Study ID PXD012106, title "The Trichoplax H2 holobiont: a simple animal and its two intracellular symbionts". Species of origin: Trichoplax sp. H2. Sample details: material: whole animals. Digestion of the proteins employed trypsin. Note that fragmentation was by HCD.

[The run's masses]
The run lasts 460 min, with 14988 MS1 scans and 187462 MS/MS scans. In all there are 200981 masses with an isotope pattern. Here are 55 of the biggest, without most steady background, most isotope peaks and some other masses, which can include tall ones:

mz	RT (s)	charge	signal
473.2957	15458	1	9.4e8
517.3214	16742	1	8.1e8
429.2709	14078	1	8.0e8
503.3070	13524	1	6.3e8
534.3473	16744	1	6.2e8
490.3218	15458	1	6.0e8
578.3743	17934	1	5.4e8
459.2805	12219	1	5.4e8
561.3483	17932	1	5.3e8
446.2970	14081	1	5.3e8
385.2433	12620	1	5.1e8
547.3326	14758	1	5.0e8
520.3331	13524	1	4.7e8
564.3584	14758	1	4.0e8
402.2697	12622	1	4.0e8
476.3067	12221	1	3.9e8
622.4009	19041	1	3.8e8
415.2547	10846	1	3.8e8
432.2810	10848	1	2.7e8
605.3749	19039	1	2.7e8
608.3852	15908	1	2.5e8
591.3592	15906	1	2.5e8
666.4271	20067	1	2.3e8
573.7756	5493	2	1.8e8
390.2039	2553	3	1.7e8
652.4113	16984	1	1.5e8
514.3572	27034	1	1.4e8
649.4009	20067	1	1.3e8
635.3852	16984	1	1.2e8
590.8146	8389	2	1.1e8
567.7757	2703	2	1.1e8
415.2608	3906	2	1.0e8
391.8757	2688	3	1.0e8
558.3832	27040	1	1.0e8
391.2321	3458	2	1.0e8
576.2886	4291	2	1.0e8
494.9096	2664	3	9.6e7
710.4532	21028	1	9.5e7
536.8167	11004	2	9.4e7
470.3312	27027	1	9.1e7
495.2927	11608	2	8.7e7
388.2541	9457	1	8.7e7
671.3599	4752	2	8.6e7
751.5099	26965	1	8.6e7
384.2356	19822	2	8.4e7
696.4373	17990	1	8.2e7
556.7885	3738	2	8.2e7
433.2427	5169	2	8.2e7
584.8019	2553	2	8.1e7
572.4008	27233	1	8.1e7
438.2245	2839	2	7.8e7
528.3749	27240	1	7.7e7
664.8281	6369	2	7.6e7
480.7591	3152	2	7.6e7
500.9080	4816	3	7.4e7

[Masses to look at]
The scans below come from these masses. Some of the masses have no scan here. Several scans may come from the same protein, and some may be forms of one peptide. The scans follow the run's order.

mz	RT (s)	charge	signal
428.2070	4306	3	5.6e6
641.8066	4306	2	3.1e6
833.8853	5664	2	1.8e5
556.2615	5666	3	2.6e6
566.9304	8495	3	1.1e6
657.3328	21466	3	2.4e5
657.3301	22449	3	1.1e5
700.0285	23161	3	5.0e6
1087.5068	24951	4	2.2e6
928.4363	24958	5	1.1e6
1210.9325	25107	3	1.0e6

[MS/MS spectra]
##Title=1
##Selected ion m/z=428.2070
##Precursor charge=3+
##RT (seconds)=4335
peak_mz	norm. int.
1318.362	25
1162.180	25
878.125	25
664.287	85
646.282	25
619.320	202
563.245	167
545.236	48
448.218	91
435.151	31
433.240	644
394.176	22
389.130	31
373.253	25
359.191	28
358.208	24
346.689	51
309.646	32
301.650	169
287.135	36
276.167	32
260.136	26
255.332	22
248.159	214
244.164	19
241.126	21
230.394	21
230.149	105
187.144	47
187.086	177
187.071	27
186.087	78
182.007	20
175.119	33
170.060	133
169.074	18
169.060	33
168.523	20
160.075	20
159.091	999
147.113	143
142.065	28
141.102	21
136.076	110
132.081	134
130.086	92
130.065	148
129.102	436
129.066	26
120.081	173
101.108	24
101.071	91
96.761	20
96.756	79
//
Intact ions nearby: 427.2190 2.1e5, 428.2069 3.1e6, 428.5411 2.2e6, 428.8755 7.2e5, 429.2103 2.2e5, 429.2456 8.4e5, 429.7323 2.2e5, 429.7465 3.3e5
ID: KFGDDTWGQTK (99%)
Protein: Calreticulin (TRIADDRAFT_63359, B3S3X6, Trichoplax adhaerens)
Ion assignments:
| m/z | ion |
|---|---|
| 147.113 | y1+ |
| 248.159 | y2+ |
| 433.240 | y4+ |
| 619.320 | y5+ |
| 276.167 | b2+ |
| 448.218 | b4+ |
| 563.245 | b5+ |
| 664.287 | b6+ |
| 129.102 | y1-H2O+ |
| 130.086 | y1-NH3+ |
| 230.149 | y2-H2O+ |
| 358.208 | y3-H2O+ |
| 359.191 | y3-NH3+ |
| 301.650 | y5-NH3++ |
| 545.236 | b5-H2O+ |
| 646.282 | b6-H2O+ |
| 101.108 | a1+ |
| 186.087 | internal-GQ |
| 287.135 | internal-GQT |
| 389.130 | internal-GDDT |
| 435.151 | internal-FGDD |
| 101.071 | imm(Q) |
| 120.081 | imm(F) |
| 159.091 | imm(W) |

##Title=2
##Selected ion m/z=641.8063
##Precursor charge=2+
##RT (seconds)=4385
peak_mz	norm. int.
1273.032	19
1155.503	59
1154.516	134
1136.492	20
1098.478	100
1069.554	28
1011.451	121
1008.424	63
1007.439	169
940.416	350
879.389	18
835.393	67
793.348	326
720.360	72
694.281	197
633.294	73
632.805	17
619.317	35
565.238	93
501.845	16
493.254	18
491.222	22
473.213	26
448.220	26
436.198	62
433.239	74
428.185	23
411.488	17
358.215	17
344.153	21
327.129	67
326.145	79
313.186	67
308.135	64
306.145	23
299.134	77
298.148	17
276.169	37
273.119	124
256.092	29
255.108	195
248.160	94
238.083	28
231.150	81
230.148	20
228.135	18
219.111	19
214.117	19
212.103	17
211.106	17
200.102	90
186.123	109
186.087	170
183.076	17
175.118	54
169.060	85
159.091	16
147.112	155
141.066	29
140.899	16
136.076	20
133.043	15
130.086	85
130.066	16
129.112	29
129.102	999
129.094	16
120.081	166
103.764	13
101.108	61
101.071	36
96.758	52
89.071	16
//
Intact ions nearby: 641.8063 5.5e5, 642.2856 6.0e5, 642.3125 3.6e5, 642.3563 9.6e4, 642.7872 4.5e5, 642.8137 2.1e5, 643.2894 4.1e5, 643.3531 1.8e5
Same neutral mass as scan 1, at another charge. The peaks in common include scan 1's b2+, b4+, y1+, y2+, y4+ and y5+.
ID: KFGDDTWGQTK (99%)
Protein: Calreticulin (TRIADDRAFT_63359, B3S3X6, Trichoplax adhaerens)
Ion assignments:
| m/z | ion |
|---|---|
| 147.112 | y1+ |
| 248.160 | y2+ |
| 433.239 | y4+ |
| 619.317 | y5+ |
| 720.360 | y6+ |
| 835.393 | y7+ |
| 1007.439 | y9+ |
| 1154.516 | y10+ |
| 276.169 | b2+ |
| 448.220 | b4+ |
| 1136.492 | b10+ |
| 129.102 | y1-H2O+ |
| 130.086 | y1-NH3+ |
| 230.148 | y2-H2O+ |
| 273.119 | b5-H2O++ |
| 101.108 | a1+ |
| 632.805 | p-H2O++ |
| 633.294 | p-NH3++ |
| 473.213 | internal-TWGQ |
| 101.071 | imm(Q) |
| 120.081 | imm(F) |
| 159.091 | imm(W) |

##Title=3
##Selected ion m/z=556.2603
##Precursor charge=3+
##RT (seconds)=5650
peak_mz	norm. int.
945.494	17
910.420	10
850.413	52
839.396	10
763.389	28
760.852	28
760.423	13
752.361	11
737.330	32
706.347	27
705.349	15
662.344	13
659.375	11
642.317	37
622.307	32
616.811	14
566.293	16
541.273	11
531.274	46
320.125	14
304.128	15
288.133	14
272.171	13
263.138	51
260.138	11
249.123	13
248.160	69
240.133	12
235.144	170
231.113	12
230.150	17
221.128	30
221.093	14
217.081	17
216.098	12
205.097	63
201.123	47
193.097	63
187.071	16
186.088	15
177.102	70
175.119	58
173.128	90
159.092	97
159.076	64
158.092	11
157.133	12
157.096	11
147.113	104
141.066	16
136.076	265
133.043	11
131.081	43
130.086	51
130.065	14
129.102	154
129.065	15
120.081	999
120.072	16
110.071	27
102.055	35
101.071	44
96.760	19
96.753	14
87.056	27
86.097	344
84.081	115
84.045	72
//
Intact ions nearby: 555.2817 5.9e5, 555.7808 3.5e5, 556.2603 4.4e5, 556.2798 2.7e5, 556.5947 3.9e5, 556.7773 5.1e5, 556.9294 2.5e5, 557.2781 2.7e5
ID: FGDDTWGQTKGPETK (99%)
Protein: Calreticulin (TRIADDRAFT_63359, B3S3X6, Trichoplax adhaerens)
Ion assignments:
| m/z | ion |
|---|---|
| 147.113 | y1+ |
| 248.160 | y2+ |
| 531.274 | y5+ |
| 659.375 | y6+ |
| 760.423 | y7+ |
| 945.494 | y9+ |
| 566.293 | y10++ |
| 616.811 | y11++ |
| 205.097 | b2+ |
| 320.125 | b3+ |
| 129.102 | y1-H2O+ |
| 130.086 | y1-NH3+ |
| 230.150 | y2-H2O+ |
| 177.102 | a2+ |
| 158.092 | internal-GQ-CO |
| 186.088 | internal-GQ |
| 217.081 | internal-DT |
| 260.138 | internal-TW-CO |
| 288.133 | internal-TW |
| 84.045 | imm(E-H2O) |
| 84.081 | imm(K-NH3) |
| 101.071 | imm(Q) |
| 102.055 | imm(E) |
| 120.081 | imm(F) |
| 159.092 | imm(W) |

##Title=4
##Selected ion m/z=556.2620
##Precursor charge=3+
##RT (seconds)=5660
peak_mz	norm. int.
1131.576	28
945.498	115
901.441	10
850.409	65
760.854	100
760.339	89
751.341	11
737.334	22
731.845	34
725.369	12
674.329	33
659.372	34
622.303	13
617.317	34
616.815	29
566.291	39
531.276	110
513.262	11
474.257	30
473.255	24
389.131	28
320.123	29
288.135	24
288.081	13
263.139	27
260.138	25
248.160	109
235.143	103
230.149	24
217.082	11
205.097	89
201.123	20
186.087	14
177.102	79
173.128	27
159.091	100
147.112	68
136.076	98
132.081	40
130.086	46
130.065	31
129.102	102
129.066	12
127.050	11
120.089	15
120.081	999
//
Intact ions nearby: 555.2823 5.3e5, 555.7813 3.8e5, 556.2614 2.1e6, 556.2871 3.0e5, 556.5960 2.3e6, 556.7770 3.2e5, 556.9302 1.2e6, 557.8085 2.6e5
Same precursor as scan 3 and at about the same time. Shared peaks include that scan's b3+, y1+, y2+, y5+, y6+, y9+, y10++ and y11++.
ID: FGDDTWGQTKGPETK (99%)
Protein: Calreticulin (TRIADDRAFT_63359, B3S3X6, Trichoplax adhaerens)
Ion assignments:
| m/z | ion |
|---|---|
| 147.112 | y1+ |
| 248.160 | y2+ |
| 474.257 | y4+ |
| 531.276 | y5+ |
| 659.372 | y6+ |
| 945.498 | y9+ |
| 473.255 | y9++ |
| 1131.576 | y10+ |
| 566.291 | y10++ |
| 616.815 | y11++ |
| 674.329 | y12++ |
| 731.845 | y13++ |
| 205.097 | b2+ |
| 320.123 | b3+ |
| 129.102 | y1-H2O+ |
| 130.086 | y1-NH3+ |
| 230.149 | y2-H2O+ |
| 513.262 | y5-H2O+ |
| 751.341 | y14-H2O++ |
| 177.102 | a2+ |
| 186.087 | internal-GQ |
| 217.082 | internal-DT |
| 260.138 | internal-TW-CO |
| 288.081 | internal-GDD |
| 288.135 | internal-TW |
| 389.131 | internal-GDDT |
| 120.081 | imm(F) |
| 159.091 | imm(W) |
| 617.317 | y11++ isotope |

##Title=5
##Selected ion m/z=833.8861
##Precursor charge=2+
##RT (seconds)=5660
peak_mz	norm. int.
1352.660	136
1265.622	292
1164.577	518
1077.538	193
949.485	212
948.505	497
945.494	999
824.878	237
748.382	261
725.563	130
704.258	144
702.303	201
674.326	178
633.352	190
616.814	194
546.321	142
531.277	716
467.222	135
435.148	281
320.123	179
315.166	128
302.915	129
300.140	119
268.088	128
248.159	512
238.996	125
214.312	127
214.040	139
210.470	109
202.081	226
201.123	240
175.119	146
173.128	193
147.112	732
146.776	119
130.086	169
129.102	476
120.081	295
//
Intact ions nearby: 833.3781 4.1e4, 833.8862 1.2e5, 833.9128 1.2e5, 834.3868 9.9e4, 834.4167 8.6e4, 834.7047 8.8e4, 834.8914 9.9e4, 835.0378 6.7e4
Same neutral mass as scan 3, at another charge and at about the same time. The peaks in common include that scan's b3+, y1+, y2+, y5+, y9+ and y11++.
ID: FGDDTWGQTKGPETK (90%)
Protein: Calreticulin (TRIADDRAFT_63359, B3S3X6, Trichoplax adhaerens)
Ion assignments:
| m/z | ion |
|---|---|
| 147.112 | y1+ |
| 248.159 | y2+ |
| 531.277 | y5+ |
| 945.494 | y9+ |
| 616.814 | y11++ |
| 674.326 | y12++ |
| 320.123 | b3+ |
| 435.148 | b4+ |
| 129.102 | y1-H2O+ |
| 130.086 | y1-NH3+ |
| 704.258 | b6-H2O+ |
| 824.878 | p-H2O++ |
| 120.081 | imm(F) |

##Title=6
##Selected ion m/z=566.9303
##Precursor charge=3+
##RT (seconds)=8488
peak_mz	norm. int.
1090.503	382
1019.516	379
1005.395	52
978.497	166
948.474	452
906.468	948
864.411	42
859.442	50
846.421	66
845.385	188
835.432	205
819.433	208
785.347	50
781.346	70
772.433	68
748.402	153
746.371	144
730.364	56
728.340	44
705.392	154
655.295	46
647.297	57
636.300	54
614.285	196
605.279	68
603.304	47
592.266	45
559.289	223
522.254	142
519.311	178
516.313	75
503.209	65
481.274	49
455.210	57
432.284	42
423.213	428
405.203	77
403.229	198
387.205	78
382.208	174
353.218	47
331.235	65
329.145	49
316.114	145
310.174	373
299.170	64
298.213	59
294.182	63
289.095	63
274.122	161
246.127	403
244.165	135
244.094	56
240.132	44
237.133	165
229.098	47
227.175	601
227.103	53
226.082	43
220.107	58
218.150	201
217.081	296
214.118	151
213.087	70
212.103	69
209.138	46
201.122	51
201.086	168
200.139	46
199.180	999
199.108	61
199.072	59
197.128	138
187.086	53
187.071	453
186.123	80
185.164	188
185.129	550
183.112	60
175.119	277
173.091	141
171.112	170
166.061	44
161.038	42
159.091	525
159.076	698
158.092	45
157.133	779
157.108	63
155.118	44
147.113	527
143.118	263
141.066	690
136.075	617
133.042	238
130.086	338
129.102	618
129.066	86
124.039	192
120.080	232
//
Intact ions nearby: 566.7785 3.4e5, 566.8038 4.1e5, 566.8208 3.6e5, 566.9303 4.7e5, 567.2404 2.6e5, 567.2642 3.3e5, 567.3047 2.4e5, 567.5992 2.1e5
ID: GEWVHPEIDNPDYK (99%)
Protein: Calreticulin (TRIADDRAFT_63359, B3S3X6, Trichoplax adhaerens)
Ion assignments:
| m/z | ion |
|---|---|
| 147.113 | y1+ |
| 310.174 | y2+ |
| 522.254 | y4+ |
| 636.300 | y5+ |
| 864.411 | y7+ |
| 1090.503 | y9+ |
| 614.285 | y10++ |
| 187.071 | b2+ |
| 129.102 | y1-H2O+ |
| 130.086 | y1-NH3+ |
| 605.279 | y10-H2O++ |
| 655.295 | y11-NH3++ |
| 159.076 | a2+ |
| 423.213 | internal-WVH |
| 455.210 | internal-PEID |
| 136.075 | imm(Y) |
| 159.091 | imm(W) |
Probably mixed in: IAENWSTLAK, 2+, precursor 566.80. Ions: b2+ 185.129, y2+ 218.150, y3+ 331.235, y4+ 432.284, y5+ 519.311, y6+ 705.392, y7+ 819.433, y8+ 948.474, y9+ 1019.516

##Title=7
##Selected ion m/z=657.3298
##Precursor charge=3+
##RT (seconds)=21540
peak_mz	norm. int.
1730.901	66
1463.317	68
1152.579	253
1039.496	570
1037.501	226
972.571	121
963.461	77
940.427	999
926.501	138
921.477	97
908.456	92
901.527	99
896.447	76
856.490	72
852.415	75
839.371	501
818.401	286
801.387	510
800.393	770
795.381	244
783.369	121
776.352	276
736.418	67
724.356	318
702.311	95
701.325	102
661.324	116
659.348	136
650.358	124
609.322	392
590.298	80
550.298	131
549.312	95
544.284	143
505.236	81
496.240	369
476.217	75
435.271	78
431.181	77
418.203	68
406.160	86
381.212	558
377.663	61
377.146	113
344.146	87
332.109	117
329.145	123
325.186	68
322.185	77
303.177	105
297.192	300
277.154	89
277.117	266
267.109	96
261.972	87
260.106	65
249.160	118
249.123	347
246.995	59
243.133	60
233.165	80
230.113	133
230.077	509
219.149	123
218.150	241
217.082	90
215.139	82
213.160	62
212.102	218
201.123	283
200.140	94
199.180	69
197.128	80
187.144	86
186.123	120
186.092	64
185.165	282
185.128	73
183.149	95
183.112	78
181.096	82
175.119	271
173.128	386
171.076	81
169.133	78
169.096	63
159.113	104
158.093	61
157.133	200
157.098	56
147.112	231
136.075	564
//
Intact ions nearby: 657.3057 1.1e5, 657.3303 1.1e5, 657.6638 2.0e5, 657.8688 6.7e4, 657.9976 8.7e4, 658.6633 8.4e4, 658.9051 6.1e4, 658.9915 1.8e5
ID: AGTIFDNVLVTDDIDYAK (99%)
Protein: Calreticulin (TRIADDRAFT_63359, B3S3X6, Trichoplax adhaerens)
Ion assignments:
| m/z | ion |
|---|---|
| 147.112 | y1+ |
| 218.150 | y2+ |
| 381.212 | y3+ |
| 496.240 | y4+ |
| 609.322 | y5+ |
| 724.356 | y6+ |
| 839.371 | y7+ |
| 940.427 | y8+ |
| 1039.496 | y9+ |
| 1152.579 | y10+ |
| 921.477 | y16++ |
| 230.113 | b3+ |
| 818.401 | b8+ |
| 200.140 | y2-H2O+ |
| 201.123 | y2-NH3+ |
| 212.102 | b3-H2O+ |
| 325.186 | b4-H2O+ |
| 701.325 | b7-H2O+ |
| 702.311 | b7-NH3+ |
| 800.393 | b8-H2O+ |
| 801.387 | b8-NH3+ |
| 185.165 | internal-VL-CO |
| 187.144 | internal-TI-CO |
| 197.128 | internal-TI-H2O |
| 213.160 | internal-VL |
| 215.139 | internal-TI |
| 217.082 | internal-TD |
| 230.077 | internal-DN |
| 329.145 | internal-DNV |
| 332.109 | internal-TDD |
| 344.146 | internal-DDI |
| 377.146 | internal-FDN |
| 476.217 | internal-FDNV |
| 136.075 | imm(Y) |

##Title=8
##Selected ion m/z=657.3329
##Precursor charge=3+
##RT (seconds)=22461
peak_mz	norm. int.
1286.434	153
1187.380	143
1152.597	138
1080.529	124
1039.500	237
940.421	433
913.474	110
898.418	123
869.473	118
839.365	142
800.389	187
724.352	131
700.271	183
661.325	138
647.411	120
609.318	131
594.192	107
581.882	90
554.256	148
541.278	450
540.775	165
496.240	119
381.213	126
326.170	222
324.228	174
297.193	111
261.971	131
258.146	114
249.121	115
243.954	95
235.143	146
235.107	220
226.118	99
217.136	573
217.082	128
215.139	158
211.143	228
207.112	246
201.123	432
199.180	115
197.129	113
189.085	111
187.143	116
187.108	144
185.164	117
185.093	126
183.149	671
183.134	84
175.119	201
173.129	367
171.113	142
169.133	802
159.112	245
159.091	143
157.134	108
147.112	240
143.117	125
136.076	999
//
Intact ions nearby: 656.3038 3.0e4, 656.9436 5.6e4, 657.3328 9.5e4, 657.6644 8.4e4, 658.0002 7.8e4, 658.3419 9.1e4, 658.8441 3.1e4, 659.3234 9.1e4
Same precursor as scan 7, but 15 min later. The peaks in common include scan 7's y3+, y4+, y5+, y6+, y7+, y8+, y9+ and y10+.
ID: AGTIFDNVLVTDDIDYAK (99%)
Protein: Calreticulin (TRIADDRAFT_63359, B3S3X6, Trichoplax adhaerens)
Ion assignments:
| m/z | ion |
|---|---|
| 147.112 | y1+ |
| 381.213 | y3+ |
| 496.240 | y4+ |
| 609.318 | y5+ |
| 724.352 | y6+ |
| 839.365 | y7+ |
| 940.421 | y8+ |
| 1039.500 | y9+ |
| 1152.597 | y10+ |
| 201.123 | y2-NH3+ |
| 800.389 | b8-H2O+ |
| 913.474 | b9-H2O+ |
| 136.076 | imm(Y) |

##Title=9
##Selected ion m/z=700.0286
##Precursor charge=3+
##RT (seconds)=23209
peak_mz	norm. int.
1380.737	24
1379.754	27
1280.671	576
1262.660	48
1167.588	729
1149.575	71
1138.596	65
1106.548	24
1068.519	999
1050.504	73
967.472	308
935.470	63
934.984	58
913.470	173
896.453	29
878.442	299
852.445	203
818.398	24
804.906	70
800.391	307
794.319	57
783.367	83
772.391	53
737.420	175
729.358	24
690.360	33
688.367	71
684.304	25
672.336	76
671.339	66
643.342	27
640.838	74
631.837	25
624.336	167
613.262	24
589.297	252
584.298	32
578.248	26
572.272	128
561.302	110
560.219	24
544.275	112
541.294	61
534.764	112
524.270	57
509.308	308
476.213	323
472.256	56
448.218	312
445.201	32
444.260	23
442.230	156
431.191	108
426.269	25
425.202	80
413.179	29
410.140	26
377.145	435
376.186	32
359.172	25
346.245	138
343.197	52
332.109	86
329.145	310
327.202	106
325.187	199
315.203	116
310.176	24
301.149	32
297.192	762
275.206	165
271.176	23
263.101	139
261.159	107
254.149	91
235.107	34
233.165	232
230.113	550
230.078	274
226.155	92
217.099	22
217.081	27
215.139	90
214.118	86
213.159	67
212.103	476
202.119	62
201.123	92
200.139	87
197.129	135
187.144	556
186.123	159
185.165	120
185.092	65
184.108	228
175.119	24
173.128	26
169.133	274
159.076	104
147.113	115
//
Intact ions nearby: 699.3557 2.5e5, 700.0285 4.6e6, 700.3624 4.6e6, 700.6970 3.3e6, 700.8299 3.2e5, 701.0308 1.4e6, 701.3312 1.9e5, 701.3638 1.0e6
Against scan 8, the neutral mass is about 128.09 Da heavier. Recurring here: scan 8's y1+. Moved by the same mass: that scan's y3+ to 509.308 (y4+ here), y4+ to 624.336 (y5+ here), y5+ to 737.420 (y6+ here), y6+ to 852.445 (y7+ here), y7+ to 967.472 (y8+ here).
ID: AGTIFDNVLVTDDIDYAKK (99%)
Protein: Calreticulin (TRIADDRAFT_63359, B3S3X6, Trichoplax adhaerens)
Ion assignments:
| m/z | ion |
|---|---|
| 147.113 | y1+ |
| 275.206 | y2+ |
| 346.245 | y3+ |
| 509.308 | y4+ |
| 624.336 | y5+ |
| 737.420 | y6+ |
| 852.445 | y7+ |
| 967.472 | y8+ |
| 1068.519 | y9+ |
| 534.764 | y9++ |
| 1167.588 | y10+ |
| 584.298 | y10++ |
| 1280.671 | y11+ |
| 640.838 | y11++ |
| 804.906 | y14++ |
| 878.442 | y15++ |
| 934.984 | y16++ |
| 230.113 | b3+ |
| 343.197 | b4+ |
| 818.398 | b8+ |
| 1050.504 | y9-H2O+ |
| 1149.575 | y10-H2O+ |
| 1262.660 | y11-H2O+ |
| 631.837 | y11-H2O++ |
| 212.103 | b3-H2O+ |
| 325.187 | b4-H2O+ |
| 472.256 | b5-H2O+ |
| 800.391 | b8-H2O+ |
| 913.470 | b9-H2O+ |
| 202.119 | a3+ |
| 315.203 | a4+ |
| 159.076 | internal-GT |
| 173.128 | internal-VT-CO |
| 185.165 | internal-VL-CO |
| 186.123 | internal-NV-CO |
| 187.144 | internal-TI-CO |
| 197.129 | internal-TI-H2O |
| 200.139 | internal-AK |
| 201.123 | internal-VT |
| 213.159 | internal-VL |
| 214.118 | internal-NV |
| 215.139 | internal-TI |
| 217.081 | internal-TD |
| 230.078 | internal-DN |
| 233.165 | internal-IF-CO |
| 235.107 | internal-YA |
| 261.159 | internal-IF |
| 263.101 | internal-FD |
| 327.202 | internal-NVL |
| 329.145 | internal-DNV |
| 332.109 | internal-TDD |
| 376.186 | internal-IFD |
| 377.145 | internal-FDN |
| 426.269 | internal-NVLV |
| 442.230 | internal-DNVL |
| 476.213 | internal-FDNV |

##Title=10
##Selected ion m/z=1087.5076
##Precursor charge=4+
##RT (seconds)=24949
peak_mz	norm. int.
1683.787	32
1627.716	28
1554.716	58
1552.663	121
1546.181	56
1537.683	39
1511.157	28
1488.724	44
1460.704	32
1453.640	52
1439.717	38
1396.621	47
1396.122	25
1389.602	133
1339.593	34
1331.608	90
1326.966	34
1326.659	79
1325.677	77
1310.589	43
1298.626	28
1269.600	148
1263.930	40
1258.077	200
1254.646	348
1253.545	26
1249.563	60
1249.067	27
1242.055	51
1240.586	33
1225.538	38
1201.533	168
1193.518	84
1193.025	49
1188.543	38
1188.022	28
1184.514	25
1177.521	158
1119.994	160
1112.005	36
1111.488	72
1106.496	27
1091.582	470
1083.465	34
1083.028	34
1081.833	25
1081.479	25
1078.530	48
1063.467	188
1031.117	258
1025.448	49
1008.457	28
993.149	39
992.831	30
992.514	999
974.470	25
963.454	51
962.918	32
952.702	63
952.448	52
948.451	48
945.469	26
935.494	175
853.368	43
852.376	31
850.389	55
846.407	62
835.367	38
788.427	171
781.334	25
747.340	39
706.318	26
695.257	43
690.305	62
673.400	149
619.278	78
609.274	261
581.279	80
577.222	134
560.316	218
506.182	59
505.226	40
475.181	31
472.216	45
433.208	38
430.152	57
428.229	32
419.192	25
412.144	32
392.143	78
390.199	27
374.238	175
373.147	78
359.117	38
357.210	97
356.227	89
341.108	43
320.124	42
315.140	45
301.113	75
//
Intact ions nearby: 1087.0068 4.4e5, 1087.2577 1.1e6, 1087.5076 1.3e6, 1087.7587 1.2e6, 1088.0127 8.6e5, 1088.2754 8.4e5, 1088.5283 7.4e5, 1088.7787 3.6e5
ID: GEWVHPEIDNPDYKEDSNLYLFEDNAYVGFDLWQVK at M+2 (99%)
Protein: Calreticulin (TRIADDRAFT_63359, B3S3X6, Trichoplax adhaerens)
Ion assignments:
| m/z | ion |
|---|---|
| 374.238 | y3+ |
| 560.316 | y4+ |
| 673.400 | y5+ |
| 788.427 | y6+ |
| 935.494 | y7+ |
| 992.514 | y8+ |
| 1091.582 | y9+ |
| 1254.646 | y10+ |
| 1325.677 | y11+ |
| 1439.717 | y12+ |
| 1683.787 | y14+ |
| 373.147 | b3+ |
| 472.216 | b4+ |
| 609.274 | b5+ |
| 706.318 | b6+ |
| 835.367 | b7+ |
| 948.451 | b8+ |
| 1063.467 | b9+ |
| 1177.521 | b10+ |
| 1389.602 | b12+ |
| 1552.663 | b13+ |
| 962.918 | b16++ |
| 1119.994 | b19++ |
| 1201.533 | b20++ |
| 1258.077 | b21++ |
| 1331.608 | b22++ |
| 1396.122 | b23++ |
| 1453.640 | b24++ |
| 1546.181 | b26++ |
| 1031.117 | b26+++ |
| 1627.716 | b27++ |
| 356.227 | y3-H2O+ |
| 357.210 | y3-NH3+ |
| 1111.488 | b19-NH3++ |
| 1193.025 | b20-NH3++ |
| 1249.067 | b21-H2O++ |
| 1249.563 | b21-NH3++ |
| 581.279 | a5+ |
| 301.113 | internal-DNA |
| 320.124 | internal-GFD |
| 341.108 | internal-EDN-H2O |
| 359.117 | internal-EDN |
| 390.199 | internal-LFE |
| 392.143 | internal-FED |
| 419.192 | internal-VGFD |
| 428.229 | internal-LWQ |
| 430.152 | internal-EDNA |
| 433.208 | internal-GFDL |
| 505.226 | internal-LFED |
| 506.182 | internal-FEDN |
| 1193.518 | b20-NH3++ isotope |
| 1396.621 | b23++ isotope |

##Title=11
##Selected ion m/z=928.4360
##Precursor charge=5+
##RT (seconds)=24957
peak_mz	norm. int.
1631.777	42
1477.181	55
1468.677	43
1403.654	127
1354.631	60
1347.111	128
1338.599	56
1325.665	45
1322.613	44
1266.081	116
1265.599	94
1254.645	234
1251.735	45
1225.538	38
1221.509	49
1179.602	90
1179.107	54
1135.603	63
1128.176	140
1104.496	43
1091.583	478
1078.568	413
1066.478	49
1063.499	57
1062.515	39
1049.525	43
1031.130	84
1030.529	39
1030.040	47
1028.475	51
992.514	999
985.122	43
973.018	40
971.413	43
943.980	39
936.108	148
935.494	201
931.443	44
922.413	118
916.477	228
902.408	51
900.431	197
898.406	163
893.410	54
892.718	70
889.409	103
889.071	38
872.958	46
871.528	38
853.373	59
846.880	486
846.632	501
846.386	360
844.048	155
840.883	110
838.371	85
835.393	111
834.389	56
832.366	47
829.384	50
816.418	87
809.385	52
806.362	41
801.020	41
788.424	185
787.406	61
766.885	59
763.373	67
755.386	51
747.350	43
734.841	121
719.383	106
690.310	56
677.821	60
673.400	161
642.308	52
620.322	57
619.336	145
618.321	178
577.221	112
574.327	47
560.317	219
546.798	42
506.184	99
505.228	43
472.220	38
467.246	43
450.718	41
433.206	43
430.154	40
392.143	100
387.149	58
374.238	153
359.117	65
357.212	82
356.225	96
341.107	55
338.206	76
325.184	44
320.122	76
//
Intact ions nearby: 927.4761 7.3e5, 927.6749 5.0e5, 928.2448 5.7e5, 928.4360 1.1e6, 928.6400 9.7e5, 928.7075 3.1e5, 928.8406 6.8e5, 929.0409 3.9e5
ID: YKGEWVHPEIDNPDYKEDSNLYLFEDN(+0.98)AYVGFDLWQVK at M+1 (55%); alternatively YKGEWVHPEIDNPDYKEDSNLYLFEDNAYVGFDLWQVK at M+2 (35%)
The 1 Da shift has two readings: isotope or deamidation.
Protein: Calreticulin (TRIADDRAFT_63359, B3S3X6, Trichoplax adhaerens)
Ion assignments for the first candidate:
| m/z | ion |
|---|---|
| 374.238 | y3+ |
| 560.317 | y4+ |
| 673.400 | y5+ |
| 788.424 | y6+ |
| 935.494 | y7+ |
| 992.514 | y8+ |
| 1091.583 | y9+ |
| 1254.645 | y10+ |
| 763.373 | b6+ |
| 900.431 | b7+ |
| 450.718 | b7++ |
| 1354.631 | b11+ |
| 677.821 | b11++ |
| 1468.677 | b12+ |
| 734.841 | b12++ |
| 840.883 | b14++ |
| 922.413 | b15++ |
| 806.362 | b20+++ |
| 844.048 | b21+++ |
| 1347.111 | b22++ |
| 898.406 | b22+++ |
| 1403.654 | b23++ |
| 936.108 | b23+++ |
| 1477.181 | b24++ |
| 985.122 | b24+++ |
| 1066.478 | b26+++ |
| 356.225 | y3-H2O+ |
| 357.212 | y3-NH3+ |
| 832.366 | b14-NH3++ |
| 1338.599 | b22-NH3++ |
| 320.122 | internal-GFD |
| 392.143 | internal-FED |
| 433.206 | internal-GFDL |
| 472.220 | internal-GEWV |
| 505.228 | internal-LFED |

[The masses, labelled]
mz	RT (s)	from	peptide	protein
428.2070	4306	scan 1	KFGDDTWGQTK	Calreticulin (B3S3X6)
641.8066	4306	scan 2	KFGDDTWGQTK	Calreticulin (B3S3X6)
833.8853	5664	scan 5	FGDDTWGQTKGPETK	Calreticulin (B3S3X6)
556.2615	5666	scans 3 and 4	FGDDTWGQTKGPETK	Calreticulin (B3S3X6)
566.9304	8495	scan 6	GEWVHPEIDNPDYK	Calreticulin (B3S3X6)
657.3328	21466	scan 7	AGTIFDNVLVTDDIDYAK	Calreticulin (B3S3X6)
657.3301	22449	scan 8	AGTIFDNVLVTDDIDYAK	Calreticulin (B3S3X6)
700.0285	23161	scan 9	AGTIFDNVLVTDDIDYAKK	Calreticulin (B3S3X6)
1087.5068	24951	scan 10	GEWVHPEIDNPDYKEDSNLYLFEDNAYVGFDLWQVK at M+2	Calreticulin (B3S3X6)
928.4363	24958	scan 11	YKGEWVHPEIDNPDYKEDSNLYLFEDN(+0.98)AYVGFDLWQVK at M+1 (uncertain)	Calreticulin (B3S3X6)
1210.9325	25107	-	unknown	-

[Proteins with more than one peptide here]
- Scans 1, 2, 3, 4, 5, 6, 7, 8, 9, 10 and 11: 7 peptides of Calreticulin (TRIADDRAFT_63359, B3S3X6, Trichoplax adhaerens). These scans cover residues 285-356 of its 411 residues.